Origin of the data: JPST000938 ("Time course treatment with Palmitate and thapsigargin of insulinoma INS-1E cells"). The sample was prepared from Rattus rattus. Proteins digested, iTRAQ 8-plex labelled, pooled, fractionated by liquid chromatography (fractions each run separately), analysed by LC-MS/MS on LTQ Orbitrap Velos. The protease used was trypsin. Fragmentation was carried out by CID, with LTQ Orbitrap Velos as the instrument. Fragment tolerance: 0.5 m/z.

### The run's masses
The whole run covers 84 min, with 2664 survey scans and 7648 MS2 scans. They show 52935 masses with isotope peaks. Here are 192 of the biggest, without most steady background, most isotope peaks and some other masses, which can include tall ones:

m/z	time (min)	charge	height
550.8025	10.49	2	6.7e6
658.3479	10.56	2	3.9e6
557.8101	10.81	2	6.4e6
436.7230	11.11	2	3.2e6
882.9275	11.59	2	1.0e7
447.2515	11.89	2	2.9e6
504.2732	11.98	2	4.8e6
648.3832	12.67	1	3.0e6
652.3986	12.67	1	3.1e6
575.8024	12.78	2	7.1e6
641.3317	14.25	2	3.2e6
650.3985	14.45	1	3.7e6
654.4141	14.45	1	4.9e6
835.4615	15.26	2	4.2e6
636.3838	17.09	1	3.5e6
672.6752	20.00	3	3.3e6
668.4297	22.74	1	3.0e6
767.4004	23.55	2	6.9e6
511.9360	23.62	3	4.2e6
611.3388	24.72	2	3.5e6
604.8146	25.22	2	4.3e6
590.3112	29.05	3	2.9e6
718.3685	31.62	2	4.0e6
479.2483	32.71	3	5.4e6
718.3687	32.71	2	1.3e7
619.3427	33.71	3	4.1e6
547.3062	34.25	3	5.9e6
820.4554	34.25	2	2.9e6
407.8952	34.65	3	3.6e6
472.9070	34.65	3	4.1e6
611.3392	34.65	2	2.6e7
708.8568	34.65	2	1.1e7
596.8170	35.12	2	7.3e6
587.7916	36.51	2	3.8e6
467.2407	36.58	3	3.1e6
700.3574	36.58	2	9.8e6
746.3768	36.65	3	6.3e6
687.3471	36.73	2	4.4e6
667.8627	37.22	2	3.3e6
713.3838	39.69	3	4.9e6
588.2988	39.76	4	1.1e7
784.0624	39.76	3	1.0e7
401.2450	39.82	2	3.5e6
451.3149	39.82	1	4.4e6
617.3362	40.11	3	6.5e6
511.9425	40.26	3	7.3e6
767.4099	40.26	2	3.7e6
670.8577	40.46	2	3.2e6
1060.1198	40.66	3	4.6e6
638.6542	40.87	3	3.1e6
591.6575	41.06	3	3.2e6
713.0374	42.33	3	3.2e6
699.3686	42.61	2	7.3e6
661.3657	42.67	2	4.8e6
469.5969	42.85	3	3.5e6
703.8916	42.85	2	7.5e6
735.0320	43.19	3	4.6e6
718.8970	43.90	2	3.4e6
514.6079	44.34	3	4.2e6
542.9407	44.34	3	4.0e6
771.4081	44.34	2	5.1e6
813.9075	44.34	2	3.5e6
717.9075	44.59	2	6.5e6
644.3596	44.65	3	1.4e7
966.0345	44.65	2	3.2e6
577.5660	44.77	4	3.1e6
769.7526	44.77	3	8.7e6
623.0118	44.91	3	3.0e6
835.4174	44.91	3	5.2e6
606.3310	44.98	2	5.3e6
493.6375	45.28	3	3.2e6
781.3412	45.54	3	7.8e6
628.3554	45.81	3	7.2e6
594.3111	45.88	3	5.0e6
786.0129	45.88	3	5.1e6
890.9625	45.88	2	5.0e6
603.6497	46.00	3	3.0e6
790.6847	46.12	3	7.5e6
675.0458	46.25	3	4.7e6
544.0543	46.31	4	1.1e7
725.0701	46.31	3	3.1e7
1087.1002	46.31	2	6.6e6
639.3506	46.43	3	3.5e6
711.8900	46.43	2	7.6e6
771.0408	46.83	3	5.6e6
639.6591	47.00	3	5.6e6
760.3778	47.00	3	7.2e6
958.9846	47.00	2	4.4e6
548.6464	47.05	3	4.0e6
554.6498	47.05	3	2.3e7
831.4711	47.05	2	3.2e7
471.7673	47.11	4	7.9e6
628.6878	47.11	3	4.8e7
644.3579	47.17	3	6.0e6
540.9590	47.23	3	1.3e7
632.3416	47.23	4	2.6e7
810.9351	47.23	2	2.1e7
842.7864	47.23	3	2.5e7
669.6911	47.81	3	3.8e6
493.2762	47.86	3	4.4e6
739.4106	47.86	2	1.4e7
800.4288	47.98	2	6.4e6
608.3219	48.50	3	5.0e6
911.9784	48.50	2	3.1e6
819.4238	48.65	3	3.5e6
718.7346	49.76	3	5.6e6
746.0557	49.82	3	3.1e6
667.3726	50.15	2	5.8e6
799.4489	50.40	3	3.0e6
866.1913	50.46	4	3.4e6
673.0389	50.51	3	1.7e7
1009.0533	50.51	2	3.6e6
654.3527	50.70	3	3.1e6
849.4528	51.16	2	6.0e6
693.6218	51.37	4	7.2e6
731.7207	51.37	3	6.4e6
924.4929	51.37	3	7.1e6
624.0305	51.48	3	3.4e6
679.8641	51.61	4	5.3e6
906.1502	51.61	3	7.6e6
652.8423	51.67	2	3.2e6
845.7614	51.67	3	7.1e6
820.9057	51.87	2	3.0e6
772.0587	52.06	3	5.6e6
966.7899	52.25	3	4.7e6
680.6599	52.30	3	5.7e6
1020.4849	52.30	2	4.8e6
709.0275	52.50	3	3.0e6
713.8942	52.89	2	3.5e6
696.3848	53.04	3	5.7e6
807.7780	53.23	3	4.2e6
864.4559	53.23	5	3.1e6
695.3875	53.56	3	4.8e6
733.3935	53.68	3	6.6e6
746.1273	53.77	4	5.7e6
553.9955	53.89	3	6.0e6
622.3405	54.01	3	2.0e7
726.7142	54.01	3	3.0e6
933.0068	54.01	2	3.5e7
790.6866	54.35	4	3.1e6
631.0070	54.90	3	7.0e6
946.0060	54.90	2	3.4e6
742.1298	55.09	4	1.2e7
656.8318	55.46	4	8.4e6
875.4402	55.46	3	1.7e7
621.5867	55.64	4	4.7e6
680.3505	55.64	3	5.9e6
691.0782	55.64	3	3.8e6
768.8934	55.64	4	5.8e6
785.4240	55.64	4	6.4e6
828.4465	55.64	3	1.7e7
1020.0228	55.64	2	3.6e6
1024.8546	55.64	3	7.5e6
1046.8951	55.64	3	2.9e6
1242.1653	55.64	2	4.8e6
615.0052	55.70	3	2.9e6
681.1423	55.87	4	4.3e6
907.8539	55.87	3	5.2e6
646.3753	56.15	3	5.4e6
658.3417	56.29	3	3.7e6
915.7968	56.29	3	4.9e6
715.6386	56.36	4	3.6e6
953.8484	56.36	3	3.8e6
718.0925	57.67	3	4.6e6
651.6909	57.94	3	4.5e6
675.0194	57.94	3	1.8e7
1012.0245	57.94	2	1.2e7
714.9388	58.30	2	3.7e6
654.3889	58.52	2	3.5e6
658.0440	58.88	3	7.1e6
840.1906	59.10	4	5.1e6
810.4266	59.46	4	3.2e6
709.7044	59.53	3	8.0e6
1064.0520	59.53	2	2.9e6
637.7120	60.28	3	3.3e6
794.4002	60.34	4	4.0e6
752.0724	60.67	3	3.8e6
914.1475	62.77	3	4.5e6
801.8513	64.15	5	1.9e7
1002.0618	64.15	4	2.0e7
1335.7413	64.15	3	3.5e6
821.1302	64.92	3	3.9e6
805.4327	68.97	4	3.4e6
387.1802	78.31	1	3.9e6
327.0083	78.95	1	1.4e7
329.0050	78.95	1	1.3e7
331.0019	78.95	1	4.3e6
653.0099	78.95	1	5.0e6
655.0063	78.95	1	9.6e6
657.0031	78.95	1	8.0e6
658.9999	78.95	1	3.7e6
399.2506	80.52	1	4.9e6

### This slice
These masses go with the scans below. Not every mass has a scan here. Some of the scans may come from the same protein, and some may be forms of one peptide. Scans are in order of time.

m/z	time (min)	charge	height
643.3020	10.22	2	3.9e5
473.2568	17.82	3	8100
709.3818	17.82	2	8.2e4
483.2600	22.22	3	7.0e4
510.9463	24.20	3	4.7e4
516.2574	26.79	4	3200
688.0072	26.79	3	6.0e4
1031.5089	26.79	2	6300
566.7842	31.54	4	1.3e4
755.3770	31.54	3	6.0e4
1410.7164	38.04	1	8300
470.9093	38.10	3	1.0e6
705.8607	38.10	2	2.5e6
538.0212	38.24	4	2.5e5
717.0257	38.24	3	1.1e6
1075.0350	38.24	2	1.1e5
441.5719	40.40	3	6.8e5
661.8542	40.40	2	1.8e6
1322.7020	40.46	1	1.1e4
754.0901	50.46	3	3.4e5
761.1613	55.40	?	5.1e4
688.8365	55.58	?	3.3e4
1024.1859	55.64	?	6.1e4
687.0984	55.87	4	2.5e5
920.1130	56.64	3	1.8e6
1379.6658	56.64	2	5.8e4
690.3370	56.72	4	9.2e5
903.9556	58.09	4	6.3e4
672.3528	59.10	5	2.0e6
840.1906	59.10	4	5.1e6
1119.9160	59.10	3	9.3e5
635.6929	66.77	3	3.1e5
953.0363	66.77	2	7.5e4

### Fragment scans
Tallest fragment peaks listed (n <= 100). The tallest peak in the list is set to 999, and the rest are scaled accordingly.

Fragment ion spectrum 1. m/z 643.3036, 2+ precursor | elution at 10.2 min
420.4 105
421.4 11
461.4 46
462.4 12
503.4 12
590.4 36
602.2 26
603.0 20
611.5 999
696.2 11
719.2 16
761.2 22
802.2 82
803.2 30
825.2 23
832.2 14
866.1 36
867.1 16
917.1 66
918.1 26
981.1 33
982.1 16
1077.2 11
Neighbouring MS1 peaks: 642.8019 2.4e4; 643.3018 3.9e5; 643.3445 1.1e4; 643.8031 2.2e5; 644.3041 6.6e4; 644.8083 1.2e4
Annotated peaks: b1 (420.4), b1 isotope (421.4), y4 (461.4), y4 isotope (462.4), y5 (590.4), b4 (825.2), y7 (866.1), y7 isotope (867.1)
Candidate: [iTRAQ8plex]-DM[Oxidation]EEASQR, probability 90%

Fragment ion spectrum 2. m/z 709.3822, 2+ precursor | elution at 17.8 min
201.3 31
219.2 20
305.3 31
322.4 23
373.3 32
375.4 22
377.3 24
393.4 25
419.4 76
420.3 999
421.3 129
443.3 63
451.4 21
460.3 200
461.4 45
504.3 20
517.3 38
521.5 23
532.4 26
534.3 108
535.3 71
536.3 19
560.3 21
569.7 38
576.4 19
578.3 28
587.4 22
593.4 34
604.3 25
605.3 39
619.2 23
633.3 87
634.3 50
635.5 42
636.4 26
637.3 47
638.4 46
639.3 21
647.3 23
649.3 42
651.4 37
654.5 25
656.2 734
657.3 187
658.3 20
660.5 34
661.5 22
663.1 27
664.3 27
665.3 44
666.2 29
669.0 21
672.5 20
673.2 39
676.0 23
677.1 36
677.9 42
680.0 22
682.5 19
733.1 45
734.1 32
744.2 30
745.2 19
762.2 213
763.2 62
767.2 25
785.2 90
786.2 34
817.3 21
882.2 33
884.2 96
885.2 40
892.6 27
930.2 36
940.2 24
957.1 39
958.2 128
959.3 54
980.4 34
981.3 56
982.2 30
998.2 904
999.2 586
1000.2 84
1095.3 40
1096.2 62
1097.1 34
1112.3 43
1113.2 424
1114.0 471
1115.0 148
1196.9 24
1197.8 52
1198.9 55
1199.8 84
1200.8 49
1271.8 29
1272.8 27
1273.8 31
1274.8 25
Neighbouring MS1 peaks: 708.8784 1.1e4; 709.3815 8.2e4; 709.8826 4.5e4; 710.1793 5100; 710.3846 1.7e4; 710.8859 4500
Annotated peaks: b1 (420.3), b1 isotope (421.3), y4 (460.3), y4 isotope (461.4), b2 (534.3), a3 (605.3), b3 (633.3), y6 (656.2), y6 isotope (657.3), b4-H2O (744.2), b4 (762.2), b4 isotope (763.2), y7-H2O (767.2), y7 (785.2), y7 isotope (786.2), y8 (884.2), y8 isotope (885.2), b6 (958.2), b6 isotope (959.3), y9-H2O (980.4), y9 (998.2), y9 isotope (999.2)
Candidate: [iTRAQ8plex]-N[Deamidated]NVEPVPSTR, probability 90%; or [iTRAQ8plex]-NN[Deamidated]VEPVPSTR, probability 10%

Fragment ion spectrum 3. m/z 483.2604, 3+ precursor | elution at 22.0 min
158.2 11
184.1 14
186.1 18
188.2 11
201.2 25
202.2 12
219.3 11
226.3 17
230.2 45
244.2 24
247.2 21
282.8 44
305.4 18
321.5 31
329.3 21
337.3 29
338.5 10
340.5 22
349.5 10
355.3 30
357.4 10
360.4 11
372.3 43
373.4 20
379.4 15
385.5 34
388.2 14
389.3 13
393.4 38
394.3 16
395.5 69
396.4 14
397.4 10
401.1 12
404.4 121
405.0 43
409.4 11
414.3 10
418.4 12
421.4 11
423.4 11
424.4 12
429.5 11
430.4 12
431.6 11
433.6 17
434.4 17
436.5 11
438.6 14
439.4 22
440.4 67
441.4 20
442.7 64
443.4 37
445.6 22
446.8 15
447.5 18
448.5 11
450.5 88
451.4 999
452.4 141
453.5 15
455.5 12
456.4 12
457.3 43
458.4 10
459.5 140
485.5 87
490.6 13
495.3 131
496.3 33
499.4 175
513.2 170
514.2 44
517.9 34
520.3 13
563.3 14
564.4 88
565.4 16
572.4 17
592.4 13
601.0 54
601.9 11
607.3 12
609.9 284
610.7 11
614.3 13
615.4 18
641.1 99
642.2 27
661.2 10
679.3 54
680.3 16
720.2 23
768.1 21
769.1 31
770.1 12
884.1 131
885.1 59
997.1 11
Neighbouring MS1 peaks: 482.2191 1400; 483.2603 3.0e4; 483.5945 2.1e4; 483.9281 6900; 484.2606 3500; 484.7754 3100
Annotated peaks: -
Candidate: unidentified

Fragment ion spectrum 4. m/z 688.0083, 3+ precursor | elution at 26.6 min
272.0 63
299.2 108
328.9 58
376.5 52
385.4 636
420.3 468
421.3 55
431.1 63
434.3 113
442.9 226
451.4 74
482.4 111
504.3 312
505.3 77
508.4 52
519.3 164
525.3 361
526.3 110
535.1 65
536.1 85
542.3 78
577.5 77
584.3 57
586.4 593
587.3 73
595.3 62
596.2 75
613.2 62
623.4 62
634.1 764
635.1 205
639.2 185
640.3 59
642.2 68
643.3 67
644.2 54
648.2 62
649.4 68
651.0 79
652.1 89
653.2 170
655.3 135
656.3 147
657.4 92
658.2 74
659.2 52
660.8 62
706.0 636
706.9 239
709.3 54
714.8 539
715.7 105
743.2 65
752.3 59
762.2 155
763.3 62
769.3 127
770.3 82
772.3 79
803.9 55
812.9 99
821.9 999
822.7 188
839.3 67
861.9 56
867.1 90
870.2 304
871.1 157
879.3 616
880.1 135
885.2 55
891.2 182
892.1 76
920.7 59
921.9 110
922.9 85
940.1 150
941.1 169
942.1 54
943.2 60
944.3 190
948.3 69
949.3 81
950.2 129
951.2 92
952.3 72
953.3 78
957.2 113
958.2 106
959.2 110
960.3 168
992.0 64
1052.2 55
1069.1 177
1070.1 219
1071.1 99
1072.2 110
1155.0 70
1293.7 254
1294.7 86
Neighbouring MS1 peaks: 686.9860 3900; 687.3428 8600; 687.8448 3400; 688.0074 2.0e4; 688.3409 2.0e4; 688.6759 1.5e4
Annotated peaks: y6++ or y10-H2O+++ (385.4), b1 (420.3), b1 isotope (421.3), y7++ (442.9), b2 (519.3), b7++ (525.3), y9++ (536.1), y10++ (586.4), b3 (634.1), b3 isotope (635.1), y5-NH3 (639.2), y5-NH3 isotope (640.3), y5 (656.3), y12++ (714.8), b4 (762.2), b4 isotope (763.3), y6 (769.3), y6 isotope (770.3), y13++ (772.3), y14-H2O++ (812.9), y14++ (821.9), b5 (891.2), b5 isotope (892.1), b14++ (944.3)
Candidate: [iTRAQ8plex]-DVDQETGEDLNPNRR, probability 99%

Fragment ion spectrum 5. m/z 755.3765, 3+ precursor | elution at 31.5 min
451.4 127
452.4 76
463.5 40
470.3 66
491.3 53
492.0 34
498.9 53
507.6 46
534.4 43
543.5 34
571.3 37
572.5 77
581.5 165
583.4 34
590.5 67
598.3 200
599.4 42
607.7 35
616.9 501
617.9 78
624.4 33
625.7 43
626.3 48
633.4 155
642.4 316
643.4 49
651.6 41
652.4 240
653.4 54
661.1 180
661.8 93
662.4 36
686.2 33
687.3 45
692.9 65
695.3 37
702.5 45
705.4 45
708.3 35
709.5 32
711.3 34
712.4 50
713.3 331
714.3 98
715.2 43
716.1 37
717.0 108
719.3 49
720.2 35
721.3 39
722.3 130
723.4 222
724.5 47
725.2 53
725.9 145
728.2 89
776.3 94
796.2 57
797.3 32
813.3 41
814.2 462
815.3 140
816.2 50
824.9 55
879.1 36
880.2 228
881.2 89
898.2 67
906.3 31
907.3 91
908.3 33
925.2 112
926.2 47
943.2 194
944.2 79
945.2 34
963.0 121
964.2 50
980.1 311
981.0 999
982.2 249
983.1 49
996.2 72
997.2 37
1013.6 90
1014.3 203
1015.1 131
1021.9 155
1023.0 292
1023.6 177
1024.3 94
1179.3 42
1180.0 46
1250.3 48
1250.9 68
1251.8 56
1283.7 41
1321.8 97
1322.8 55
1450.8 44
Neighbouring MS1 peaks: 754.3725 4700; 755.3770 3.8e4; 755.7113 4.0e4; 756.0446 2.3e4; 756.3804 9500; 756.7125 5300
Annotated peaks: y2 (598.3), y2 isotope (599.4), b9-H2O++ (616.9), y9++ (642.4), b3 or b10-H2O++ (652.4), b10++ (661.1), y3 (713.3), y3 isotope (714.3), b11-H2O++ (717.0), b11++ (725.9), b12++ (776.3), y4-H2O (796.2), y4 (814.2), y4 isotope (815.3), b5 (880.2), b5 isotope (881.2), b14++ or y14++ (907.3), y5-H2O (925.2), y5-H2O isotope (926.2), y5 (943.2), y5 isotope (944.2), b6 (981.0), b6 isotope (982.2), y6 (1014.3), y6 isotope (1015.1), b8 (1179.3)
Candidate: [iTRAQ8plex]-M[Oxidation]AEVETPTAAETDM[Oxidation]K[iTRAQ8plex], probability 99%

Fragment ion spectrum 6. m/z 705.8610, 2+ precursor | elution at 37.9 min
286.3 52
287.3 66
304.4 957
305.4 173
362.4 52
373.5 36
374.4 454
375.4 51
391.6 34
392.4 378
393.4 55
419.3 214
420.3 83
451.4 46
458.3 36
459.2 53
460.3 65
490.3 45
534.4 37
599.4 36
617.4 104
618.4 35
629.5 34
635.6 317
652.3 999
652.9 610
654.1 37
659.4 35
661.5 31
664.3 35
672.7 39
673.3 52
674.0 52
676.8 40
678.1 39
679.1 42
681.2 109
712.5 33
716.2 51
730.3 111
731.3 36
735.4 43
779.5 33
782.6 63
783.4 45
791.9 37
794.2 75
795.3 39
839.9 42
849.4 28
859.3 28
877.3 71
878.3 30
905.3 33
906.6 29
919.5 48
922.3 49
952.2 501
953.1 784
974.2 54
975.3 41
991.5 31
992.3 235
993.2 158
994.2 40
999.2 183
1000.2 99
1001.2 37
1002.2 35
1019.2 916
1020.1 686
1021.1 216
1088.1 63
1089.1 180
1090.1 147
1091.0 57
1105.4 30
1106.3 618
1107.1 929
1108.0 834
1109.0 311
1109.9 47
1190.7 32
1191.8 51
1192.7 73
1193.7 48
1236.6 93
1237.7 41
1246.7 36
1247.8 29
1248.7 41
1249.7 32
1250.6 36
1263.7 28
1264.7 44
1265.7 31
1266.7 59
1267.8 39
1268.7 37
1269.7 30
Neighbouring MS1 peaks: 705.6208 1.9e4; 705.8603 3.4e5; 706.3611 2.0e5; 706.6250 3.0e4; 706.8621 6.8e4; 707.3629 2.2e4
Annotated peaks: y2 (304.4), b1 (392.4), b1 isotope (393.4), y3 (419.3), y3 isotope (420.3), b3-H2O (599.4), b3 (617.4), b3 isotope (618.4), y5-NH3 (664.3), y5 (681.2), b4 (730.3), b4 isotope (731.3), b5 (877.3), b5 isotope (878.3), b6 (992.3), b6 isotope (993.2), y8 (1019.2), y8 isotope (1020.1), b8 (1236.6), b8 isotope (1237.7)
Candidate: [iTRAQ8plex]-SPQIFDDER, probability 99%

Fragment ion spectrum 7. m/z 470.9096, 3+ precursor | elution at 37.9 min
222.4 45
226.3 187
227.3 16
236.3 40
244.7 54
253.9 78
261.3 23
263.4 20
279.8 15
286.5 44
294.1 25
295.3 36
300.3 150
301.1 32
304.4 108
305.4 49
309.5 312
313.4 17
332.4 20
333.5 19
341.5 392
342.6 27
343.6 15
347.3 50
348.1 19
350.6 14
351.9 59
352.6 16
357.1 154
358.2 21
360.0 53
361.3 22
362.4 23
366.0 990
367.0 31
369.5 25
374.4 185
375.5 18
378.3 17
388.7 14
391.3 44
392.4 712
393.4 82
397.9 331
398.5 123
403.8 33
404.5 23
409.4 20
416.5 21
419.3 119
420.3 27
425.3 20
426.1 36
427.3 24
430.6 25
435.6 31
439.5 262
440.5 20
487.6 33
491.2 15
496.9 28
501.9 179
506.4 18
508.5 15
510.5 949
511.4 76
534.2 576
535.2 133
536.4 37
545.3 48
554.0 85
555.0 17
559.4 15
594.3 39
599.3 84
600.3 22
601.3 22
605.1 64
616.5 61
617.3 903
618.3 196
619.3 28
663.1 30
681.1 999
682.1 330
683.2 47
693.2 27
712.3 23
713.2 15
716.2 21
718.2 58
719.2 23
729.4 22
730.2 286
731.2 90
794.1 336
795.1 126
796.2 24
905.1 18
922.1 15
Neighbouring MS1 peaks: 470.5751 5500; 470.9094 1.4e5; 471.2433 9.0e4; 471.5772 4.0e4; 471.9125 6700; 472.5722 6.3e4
The same neutral mass as scan 6, in a different charge state and at about the same time. The peaks in common include that scan's b1, b3, b4, y3 and y5.
Annotated peaks: y5++ (341.5), b4++ (366.0), b1 (392.4), b1 isotope (393.4), y6++ (397.9), y3 (419.3), y3 isotope (420.3), b5++ (439.5), y8++ (510.5), y4 (534.2), y4 isotope (535.2), b3-H2O (599.3), b3 (617.3), b3 isotope (618.3), y5 (681.1), y5 isotope (682.1), b4 (730.2), b4 isotope (731.2), y6 (794.1), y6 isotope (795.1)
Candidate: [iTRAQ8plex]-SPQIFDDER, probability 99%

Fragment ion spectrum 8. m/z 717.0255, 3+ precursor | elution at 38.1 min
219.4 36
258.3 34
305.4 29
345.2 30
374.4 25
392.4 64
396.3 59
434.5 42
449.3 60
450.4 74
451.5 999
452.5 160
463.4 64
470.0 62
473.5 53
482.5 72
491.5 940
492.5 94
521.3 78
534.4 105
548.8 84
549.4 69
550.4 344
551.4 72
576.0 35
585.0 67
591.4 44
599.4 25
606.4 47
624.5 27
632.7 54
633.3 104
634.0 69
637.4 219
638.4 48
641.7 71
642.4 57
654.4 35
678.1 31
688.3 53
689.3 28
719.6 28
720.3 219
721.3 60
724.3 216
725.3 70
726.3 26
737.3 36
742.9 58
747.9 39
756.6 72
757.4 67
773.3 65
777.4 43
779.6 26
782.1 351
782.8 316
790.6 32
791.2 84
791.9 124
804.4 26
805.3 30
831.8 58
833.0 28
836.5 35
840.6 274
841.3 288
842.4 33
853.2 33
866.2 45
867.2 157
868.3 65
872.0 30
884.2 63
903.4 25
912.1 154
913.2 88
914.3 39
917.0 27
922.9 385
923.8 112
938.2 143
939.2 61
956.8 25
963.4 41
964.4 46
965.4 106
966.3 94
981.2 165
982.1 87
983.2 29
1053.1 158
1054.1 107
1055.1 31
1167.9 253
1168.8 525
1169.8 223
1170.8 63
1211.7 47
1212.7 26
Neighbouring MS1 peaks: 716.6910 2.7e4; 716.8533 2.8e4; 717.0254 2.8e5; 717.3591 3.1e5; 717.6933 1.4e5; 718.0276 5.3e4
Annotated peaks: y1 (451.5), y1 isotope (452.5), y6++ (491.5), b3 (534.4), y7++ (548.8), y2 (550.4), y2 isotope (551.4), b4 (591.4), y8++ (606.4), y3 (637.4), y3 isotope (638.4), b5 (720.3), b5 isotope (721.3), y4 (724.3), y4 isotope (725.3), b13-H2O++ (791.2), b6 (867.2), b6 isotope (868.3), b7 (938.2), b7 isotope (939.2)
Candidate: [iTRAQ8plex]-SAAGEFADDPC[Carbamidomethyl]SSVK[iTRAQ8plex], probability 99%

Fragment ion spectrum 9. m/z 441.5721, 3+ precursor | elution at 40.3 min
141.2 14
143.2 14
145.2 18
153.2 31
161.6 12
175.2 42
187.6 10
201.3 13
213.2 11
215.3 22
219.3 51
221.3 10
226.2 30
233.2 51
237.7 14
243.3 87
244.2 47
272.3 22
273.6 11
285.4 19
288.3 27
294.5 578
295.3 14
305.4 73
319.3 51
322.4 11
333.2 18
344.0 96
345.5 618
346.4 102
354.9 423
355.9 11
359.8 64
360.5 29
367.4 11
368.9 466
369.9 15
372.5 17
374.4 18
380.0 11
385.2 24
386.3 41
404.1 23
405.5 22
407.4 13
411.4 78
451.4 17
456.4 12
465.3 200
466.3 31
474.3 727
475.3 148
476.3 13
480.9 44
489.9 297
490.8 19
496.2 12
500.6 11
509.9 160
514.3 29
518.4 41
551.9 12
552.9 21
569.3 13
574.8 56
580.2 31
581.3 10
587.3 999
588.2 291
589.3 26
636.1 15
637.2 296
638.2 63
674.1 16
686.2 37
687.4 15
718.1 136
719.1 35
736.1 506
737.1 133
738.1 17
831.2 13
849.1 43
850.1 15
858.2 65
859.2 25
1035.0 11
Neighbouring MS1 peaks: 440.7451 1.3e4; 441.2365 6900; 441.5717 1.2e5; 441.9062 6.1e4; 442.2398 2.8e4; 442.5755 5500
Annotated peaks: y1 (175.2), y5++ (294.5), y6++ (344.0), y3 (345.5), b4-H2O++ (359.8), b4++ (368.9), b1 (465.3), b1 isotope (466.3), y4 (474.3), y4 isotope (475.3), b6++ (489.9), b7++ (518.4), b8++ (574.8), b2 (580.2), b2 isotope (581.3), y5 (587.3), y5 isotope (588.2), b3 (637.2), b3 isotope (638.2), y6 (686.2), y6 isotope (687.4), b4-H2O (718.1), b4-H2O isotope (719.1), b4 (736.1), b4 isotope (737.1)
Candidate: [iTRAQ8plex]-C[Carbamidomethyl]N[Deamidated]GVLEGIR, probability 99%

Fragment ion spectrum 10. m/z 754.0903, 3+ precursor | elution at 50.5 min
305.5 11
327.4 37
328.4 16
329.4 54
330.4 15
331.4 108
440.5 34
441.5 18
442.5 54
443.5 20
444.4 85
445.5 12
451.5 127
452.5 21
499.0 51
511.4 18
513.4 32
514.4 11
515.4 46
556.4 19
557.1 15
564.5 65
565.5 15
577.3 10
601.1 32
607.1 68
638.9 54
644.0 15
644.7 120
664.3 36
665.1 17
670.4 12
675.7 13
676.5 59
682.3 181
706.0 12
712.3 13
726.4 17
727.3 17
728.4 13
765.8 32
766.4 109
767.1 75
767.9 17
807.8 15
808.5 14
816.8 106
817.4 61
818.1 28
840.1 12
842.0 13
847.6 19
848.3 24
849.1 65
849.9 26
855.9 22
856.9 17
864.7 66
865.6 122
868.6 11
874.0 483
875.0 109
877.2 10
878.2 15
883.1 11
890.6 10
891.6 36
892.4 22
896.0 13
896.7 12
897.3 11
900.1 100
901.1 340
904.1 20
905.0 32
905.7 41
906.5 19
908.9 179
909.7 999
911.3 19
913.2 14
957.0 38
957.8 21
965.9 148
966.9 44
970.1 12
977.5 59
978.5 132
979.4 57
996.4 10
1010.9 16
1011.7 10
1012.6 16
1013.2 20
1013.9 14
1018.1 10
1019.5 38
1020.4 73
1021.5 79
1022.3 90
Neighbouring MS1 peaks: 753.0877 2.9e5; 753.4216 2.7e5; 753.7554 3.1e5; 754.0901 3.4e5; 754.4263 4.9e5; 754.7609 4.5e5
Annotated peaks: -
Candidate: no peptide assigned

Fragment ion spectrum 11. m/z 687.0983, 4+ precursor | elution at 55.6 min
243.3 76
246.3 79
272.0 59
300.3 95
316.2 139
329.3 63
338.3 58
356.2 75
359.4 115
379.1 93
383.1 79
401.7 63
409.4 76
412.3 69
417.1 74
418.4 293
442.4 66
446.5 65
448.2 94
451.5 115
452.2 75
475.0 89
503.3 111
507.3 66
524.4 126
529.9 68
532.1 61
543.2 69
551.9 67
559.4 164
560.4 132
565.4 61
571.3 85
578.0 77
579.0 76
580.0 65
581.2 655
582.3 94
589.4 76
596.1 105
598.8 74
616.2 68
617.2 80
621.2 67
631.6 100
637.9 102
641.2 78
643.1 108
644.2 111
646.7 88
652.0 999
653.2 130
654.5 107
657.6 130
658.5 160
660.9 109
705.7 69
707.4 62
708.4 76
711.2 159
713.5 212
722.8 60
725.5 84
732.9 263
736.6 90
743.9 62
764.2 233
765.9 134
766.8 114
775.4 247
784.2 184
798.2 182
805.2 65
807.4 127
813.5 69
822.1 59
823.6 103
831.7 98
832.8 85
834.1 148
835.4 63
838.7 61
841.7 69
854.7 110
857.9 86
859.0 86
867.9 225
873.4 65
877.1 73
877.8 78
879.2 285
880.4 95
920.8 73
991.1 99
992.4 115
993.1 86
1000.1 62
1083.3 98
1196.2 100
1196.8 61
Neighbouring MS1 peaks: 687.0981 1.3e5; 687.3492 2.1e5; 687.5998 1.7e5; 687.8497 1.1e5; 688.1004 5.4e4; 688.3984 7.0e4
Annotated peaks: b1 (418.4), y5-NH3 (543.2), b2 (581.2), b2 isotope (582.3), y13-H2O++ (652.0), y13++ (660.9), y6 (707.4), y14++ (711.2), y7 (764.2), y15++ (775.4), b4 (807.4), y16++ (831.7), y8 (879.2), y9 (992.4), y20++ or b6 (1083.3)
Candidate: [iTRAQ8plex]-IYPEEM[Oxidation]IQTGISAIDGM[Oxidation]NSIAR, probability 99%

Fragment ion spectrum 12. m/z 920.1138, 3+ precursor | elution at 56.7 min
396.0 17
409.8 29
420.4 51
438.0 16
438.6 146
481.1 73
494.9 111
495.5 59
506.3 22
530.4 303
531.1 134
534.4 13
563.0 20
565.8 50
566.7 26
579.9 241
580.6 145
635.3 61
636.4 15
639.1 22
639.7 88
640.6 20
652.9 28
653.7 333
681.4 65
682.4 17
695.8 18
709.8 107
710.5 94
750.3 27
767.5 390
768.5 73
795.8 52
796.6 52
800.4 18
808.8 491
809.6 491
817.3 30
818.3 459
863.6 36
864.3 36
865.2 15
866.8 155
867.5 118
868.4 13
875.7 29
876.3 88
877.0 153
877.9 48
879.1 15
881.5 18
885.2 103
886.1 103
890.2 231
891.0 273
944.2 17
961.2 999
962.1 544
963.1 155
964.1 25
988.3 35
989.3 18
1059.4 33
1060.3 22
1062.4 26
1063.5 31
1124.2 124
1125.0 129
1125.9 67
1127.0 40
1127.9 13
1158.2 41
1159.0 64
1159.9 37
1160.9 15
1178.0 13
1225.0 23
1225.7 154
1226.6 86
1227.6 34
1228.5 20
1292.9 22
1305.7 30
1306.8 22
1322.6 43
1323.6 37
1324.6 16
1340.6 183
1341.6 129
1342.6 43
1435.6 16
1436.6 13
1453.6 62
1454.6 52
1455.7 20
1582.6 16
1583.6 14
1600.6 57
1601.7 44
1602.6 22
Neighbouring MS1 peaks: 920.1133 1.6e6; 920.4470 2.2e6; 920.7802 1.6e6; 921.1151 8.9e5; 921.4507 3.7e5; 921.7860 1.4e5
Annotated peaks: b4++ (409.8), b5++ (438.6), y8++ (481.1), b6++ (494.9), b7++ (530.4), b8++ (579.9), y5 (635.3), y5 isotope (636.4), b9++ (653.7), b3 (681.4), b3 isotope (682.4), b10++ (709.8), y6 (750.3), b11++ (767.5), b12-H2O++ (808.8), b4 (818.3), y7 (864.3), y7 isotope (865.2), y15-H2O++ (877.0), y8 (961.2), y8 isotope (962.1), b6 (988.3), b6 isotope (989.3), b7 (1059.4), b7 isotope (1060.3), b16++ (1062.4), y9 (1124.2), y10 (1225.7), y10 isotope (1226.6), b9 (1305.7), b9 isotope (1306.8), y11 (1340.6), y11 isotope (1341.6), y12 (1453.6), y12 isotope (1454.6), y13 (1600.6), y13 isotope (1601.7)
Candidate: [iTRAQ8plex]-DNFHGLAVFLDTYPNDETTER, probability 99%

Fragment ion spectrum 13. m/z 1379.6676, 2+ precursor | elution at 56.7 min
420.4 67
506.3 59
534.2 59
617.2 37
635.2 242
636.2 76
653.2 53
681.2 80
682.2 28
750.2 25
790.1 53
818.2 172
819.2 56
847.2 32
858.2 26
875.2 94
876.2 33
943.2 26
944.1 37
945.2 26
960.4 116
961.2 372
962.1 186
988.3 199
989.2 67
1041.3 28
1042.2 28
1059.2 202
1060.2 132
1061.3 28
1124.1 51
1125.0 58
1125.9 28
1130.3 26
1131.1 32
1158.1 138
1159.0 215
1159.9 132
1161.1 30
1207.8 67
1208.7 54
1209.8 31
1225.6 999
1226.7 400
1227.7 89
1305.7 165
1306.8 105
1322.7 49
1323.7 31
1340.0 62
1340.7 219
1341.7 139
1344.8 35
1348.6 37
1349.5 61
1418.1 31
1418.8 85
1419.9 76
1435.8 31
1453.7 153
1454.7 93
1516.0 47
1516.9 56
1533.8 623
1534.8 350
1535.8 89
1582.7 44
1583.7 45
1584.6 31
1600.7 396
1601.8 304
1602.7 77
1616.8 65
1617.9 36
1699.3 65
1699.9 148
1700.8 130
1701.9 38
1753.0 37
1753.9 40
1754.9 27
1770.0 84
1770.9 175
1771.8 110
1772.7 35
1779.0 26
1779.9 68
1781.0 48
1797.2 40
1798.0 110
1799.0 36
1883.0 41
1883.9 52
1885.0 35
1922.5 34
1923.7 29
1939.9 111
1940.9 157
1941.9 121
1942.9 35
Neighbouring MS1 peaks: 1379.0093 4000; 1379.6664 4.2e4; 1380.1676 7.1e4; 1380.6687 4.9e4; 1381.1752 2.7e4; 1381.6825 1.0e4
The same neutral mass as scan 12, at another charge and at about the same time. Recurring here: that scan's b9, y5, y6, y8, y10, y11, y12 and y13.
Annotated peaks: b1 (420.4), b2 (534.2), y5-H2O (617.2), y5 (635.2), y5 isotope (636.2), a3 (653.2), b3 (681.2), b3 isotope (682.2), y6 (750.2), b4 or b12++ (818.2), b5 (875.2), b5 isotope (876.2), a6 (960.4), y8 (961.2), y8 isotope (962.1), b6 (988.3), b6 isotope (989.2), y10 (1225.6), y10 isotope (1226.7), b9 (1305.7), b9 isotope (1306.8), y11 (1340.7), y11 isotope (1341.7), b10 (1418.8), b10 isotope (1419.9), y12-H2O (1435.8), y12 (1453.7), y12 isotope (1454.7), b11-NH3 (1516.9), b11 (1533.8), b11 isotope (1534.8), y13-H2O (1582.7), y13 (1600.7), y13 isotope (1601.8), b12-H2O (1616.8), y14 (1699.9), y14 isotope (1700.8), y15 (1770.9), y15 isotope (1771.8), b13-H2O (1779.9), b13 (1798.0), b13 isotope (1799.0), y16 (1883.9), y16 isotope (1885.0), y17 (1940.9), y17 isotope (1941.9)
Candidate: [iTRAQ8plex]-DNFHGLAVFLDTYPNDETTER, probability 99%

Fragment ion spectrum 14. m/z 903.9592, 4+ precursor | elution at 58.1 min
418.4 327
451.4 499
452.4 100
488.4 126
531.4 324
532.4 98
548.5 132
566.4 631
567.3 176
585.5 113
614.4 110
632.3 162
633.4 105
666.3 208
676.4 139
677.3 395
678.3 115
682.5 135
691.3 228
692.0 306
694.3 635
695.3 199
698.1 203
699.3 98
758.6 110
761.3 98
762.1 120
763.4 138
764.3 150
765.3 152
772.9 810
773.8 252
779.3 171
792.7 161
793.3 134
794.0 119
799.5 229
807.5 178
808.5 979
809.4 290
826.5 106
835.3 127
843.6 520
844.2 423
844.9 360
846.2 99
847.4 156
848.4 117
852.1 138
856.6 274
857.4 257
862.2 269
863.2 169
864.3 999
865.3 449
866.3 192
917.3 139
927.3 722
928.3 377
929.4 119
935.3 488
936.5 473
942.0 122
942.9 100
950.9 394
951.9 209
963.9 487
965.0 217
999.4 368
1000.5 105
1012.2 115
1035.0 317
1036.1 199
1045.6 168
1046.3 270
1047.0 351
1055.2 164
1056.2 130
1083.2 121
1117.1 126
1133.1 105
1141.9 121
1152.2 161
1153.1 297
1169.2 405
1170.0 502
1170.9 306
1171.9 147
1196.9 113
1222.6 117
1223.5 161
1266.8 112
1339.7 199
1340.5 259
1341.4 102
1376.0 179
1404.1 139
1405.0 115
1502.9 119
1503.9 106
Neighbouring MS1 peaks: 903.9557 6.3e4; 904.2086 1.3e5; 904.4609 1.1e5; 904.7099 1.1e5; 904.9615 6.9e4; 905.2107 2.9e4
Annotated peaks: b1 (418.4), y1 (451.4), y1 isotope (452.4), b2 (531.4), b2 isotope (532.4), y2 (566.4), y2 isotope (567.3), b3-H2O (614.4), b3 (632.3), y3-H2O (676.4), y3 (694.3), y3 isotope (695.3), b4 (763.4), y4 (807.5), y5 (864.3), y5 isotope (865.3), y6 (935.3), b14++ (950.9), y14++ (963.9), y15++ (999.4), y16++ (1035.0), y8 (1196.9), y19++ (1222.6), b20++ (1339.7)
Candidate: [iTRAQ8plex]-LLTMEM[Dioxidation]NPDYAAITQQM[Oxidation]LNFAGLQDK[iTRAQ8plex], probability 50%; or [iTRAQ8plex]-LLTM[Dioxidation]EMNPDYAAITQQM[Oxidation]LNFAGLQDK[iTRAQ8plex], probability 35%

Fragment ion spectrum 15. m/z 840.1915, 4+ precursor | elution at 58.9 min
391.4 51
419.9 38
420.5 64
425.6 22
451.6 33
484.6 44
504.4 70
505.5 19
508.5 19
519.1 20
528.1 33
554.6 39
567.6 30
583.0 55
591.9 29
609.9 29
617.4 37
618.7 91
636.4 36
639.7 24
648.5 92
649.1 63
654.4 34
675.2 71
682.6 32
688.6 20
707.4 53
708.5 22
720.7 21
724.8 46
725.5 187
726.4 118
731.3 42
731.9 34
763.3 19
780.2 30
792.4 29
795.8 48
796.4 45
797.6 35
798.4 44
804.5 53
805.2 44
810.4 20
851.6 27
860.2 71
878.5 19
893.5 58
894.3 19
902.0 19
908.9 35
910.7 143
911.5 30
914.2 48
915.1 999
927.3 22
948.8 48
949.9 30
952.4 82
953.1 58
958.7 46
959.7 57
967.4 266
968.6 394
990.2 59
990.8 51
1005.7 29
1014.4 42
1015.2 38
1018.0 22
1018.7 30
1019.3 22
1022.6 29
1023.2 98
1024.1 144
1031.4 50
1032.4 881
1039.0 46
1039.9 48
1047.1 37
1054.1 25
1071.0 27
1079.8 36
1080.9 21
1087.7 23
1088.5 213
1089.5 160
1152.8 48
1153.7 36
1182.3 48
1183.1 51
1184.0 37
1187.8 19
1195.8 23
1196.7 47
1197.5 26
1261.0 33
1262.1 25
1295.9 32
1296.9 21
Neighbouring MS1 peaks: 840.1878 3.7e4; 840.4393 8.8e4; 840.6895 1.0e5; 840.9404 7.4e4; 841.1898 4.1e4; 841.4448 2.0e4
Annotated peaks: y7++ (618.7), b9++ (648.5), b3 (654.4), b4 (725.5), y12++ (910.7), b6 (967.4), y14-H2O++ (1023.2), y14++ (1032.4), y15++ (1088.5)
Candidate: [iTRAQ8plex]-DFSALESQLQDTQELLQEENRQK[iTRAQ8plex], probability 99%

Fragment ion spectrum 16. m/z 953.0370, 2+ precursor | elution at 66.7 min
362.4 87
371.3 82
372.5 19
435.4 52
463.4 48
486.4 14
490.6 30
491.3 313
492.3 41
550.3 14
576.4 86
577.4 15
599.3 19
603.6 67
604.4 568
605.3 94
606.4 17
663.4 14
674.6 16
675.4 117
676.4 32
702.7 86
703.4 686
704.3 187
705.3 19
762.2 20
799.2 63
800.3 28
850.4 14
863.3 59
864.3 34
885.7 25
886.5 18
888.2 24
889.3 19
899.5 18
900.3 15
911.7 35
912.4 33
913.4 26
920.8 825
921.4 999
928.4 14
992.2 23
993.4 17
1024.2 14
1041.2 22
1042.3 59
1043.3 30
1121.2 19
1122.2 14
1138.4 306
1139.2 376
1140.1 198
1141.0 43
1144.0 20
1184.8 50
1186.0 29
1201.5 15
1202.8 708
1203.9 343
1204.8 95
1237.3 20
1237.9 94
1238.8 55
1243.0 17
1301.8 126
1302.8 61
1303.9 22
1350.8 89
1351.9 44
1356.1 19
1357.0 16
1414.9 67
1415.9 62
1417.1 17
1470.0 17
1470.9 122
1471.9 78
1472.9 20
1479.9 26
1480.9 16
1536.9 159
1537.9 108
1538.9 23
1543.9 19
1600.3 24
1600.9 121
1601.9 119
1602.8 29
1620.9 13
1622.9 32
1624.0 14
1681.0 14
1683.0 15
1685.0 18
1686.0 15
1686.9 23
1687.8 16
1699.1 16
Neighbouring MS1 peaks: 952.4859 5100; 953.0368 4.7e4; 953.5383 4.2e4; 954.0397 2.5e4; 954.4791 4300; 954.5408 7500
Annotated peaks: b1 (362.4), y3 (435.4), a2 (463.4), b2 (491.3), b2 isotope (492.3), a3 (576.4), b3 (604.4), b3 isotope (605.3), a4 (675.4), b4 (703.4), b4 isotope (704.3), a6 (885.7), y10-H2O (1184.8), y10-H2O isotope (1186.0), y10 (1202.8), y10 isotope (1203.9), y11 (1301.8), y11 isotope (1302.8), y12 (1414.9), y12 isotope (1415.9), b11 (1470.9), b11 isotope (1471.9)
Candidate: [iTRAQ8plex]-GELVPLETVLDM[Oxidation]LR, probability 99%

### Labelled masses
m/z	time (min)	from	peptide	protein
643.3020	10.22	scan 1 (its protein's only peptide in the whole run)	[iTRAQ8plex]-DM[Oxidation]EEASQR	Cdkn1b (rests on one peptide)
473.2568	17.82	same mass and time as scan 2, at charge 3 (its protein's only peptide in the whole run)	[iTRAQ8plex]-N[Deamidated]NVEPVPSTR (site uncertain)	Vil1 (rests on one peptide)
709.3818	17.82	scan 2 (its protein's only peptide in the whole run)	[iTRAQ8plex]-N[Deamidated]NVEPVPSTR (site uncertain)	Vil1 (rests on one peptide)
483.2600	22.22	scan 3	unknown	-
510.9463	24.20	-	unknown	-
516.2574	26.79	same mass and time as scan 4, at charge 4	[iTRAQ8plex]-DVDQETGEDLNPNRR	Dhx8
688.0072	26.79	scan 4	[iTRAQ8plex]-DVDQETGEDLNPNRR	Dhx8
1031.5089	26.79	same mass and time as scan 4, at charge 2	[iTRAQ8plex]-DVDQETGEDLNPNRR	Dhx8
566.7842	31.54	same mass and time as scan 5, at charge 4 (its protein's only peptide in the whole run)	[iTRAQ8plex]-M[Oxidation]AEVETPTAAETDM[Oxidation]K[iTRAQ8plex]	Tmem222 (rests on one peptide)
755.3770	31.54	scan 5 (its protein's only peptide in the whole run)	[iTRAQ8plex]-M[Oxidation]AEVETPTAAETDM[Oxidation]K[iTRAQ8plex]	Tmem222 (rests on one peptide)
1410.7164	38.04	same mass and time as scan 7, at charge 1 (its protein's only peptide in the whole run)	[iTRAQ8plex]-SPQIFDDER	Myo1d (rests on one peptide)
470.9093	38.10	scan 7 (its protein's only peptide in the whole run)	[iTRAQ8plex]-SPQIFDDER	Myo1d (rests on one peptide)
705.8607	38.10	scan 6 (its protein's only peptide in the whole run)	[iTRAQ8plex]-SPQIFDDER	Myo1d (rests on one peptide)
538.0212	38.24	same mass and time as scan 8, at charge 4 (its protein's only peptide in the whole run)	[iTRAQ8plex]-SAAGEFADDPC[Carbamidomethyl]SSVK[iTRAQ8plex]	Ctnna1 (rests on one peptide)
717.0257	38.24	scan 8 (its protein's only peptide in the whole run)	[iTRAQ8plex]-SAAGEFADDPC[Carbamidomethyl]SSVK[iTRAQ8plex]	Ctnna1 (rests on one peptide)
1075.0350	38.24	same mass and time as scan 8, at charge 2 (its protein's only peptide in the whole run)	[iTRAQ8plex]-SAAGEFADDPC[Carbamidomethyl]SSVK[iTRAQ8plex]	Ctnna1 (rests on one peptide)
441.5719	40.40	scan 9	[iTRAQ8plex]-C[Carbamidomethyl]N[Deamidated]GVLEGIR	Myh9 (or a close relative)
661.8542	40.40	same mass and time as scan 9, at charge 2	[iTRAQ8plex]-C[Carbamidomethyl]N[Deamidated]GVLEGIR	Myh9 (or a close relative)
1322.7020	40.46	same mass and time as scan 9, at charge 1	[iTRAQ8plex]-C[Carbamidomethyl]N[Deamidated]GVLEGIR	Myh9 (or a close relative)
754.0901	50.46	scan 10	unknown	-
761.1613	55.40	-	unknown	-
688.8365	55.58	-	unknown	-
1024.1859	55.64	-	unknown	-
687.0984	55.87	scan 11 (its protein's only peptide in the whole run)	[iTRAQ8plex]-IYPEEM[Oxidation]IQTGISAIDGM[Oxidation]NSIAR	Atp6v1b2 (rests on one peptide)
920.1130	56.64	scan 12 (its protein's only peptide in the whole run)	[iTRAQ8plex]-DNFHGLAVFLDTYPNDETTER	Lman2 (rests on one peptide)
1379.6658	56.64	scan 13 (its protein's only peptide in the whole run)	[iTRAQ8plex]-DNFHGLAVFLDTYPNDETTER	Lman2 (rests on one peptide)
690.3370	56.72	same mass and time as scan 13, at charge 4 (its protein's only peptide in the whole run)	[iTRAQ8plex]-DNFHGLAVFLDTYPNDETTER	Lman2 (rests on one peptide)
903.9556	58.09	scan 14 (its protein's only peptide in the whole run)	[iTRAQ8plex]-LLTMEM[Dioxidation]NPDYAAITQQM[Oxidation]LNFAGLQDK[iTRAQ8plex] (site uncertain)	Comt (rests on one peptide)
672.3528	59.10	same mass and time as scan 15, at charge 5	[iTRAQ8plex]-DFSALESQLQDTQELLQEENRQK[iTRAQ8plex]	Myh9
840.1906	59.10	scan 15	[iTRAQ8plex]-DFSALESQLQDTQELLQEENRQK[iTRAQ8plex]	Myh9
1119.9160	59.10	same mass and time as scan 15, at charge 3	[iTRAQ8plex]-DFSALESQLQDTQELLQEENRQK[iTRAQ8plex]	Myh9
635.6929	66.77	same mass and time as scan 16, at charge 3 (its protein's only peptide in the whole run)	[iTRAQ8plex]-GELVPLETVLDM[Oxidation]LR	Ak1 (rests on one peptide)
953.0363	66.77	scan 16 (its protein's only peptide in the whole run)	[iTRAQ8plex]-GELVPLETVLDM[Oxidation]LR	Ak1 (rests on one peptide)

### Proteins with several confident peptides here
- Scans 9 and 15: 2 peptides of Myosin-9 (Myh9, Q62812, Rattus norvegicus). These scans cover residues 694-702 and 1302-1324 of its 1961 residues. 1 of the peptides could also come from a close relative.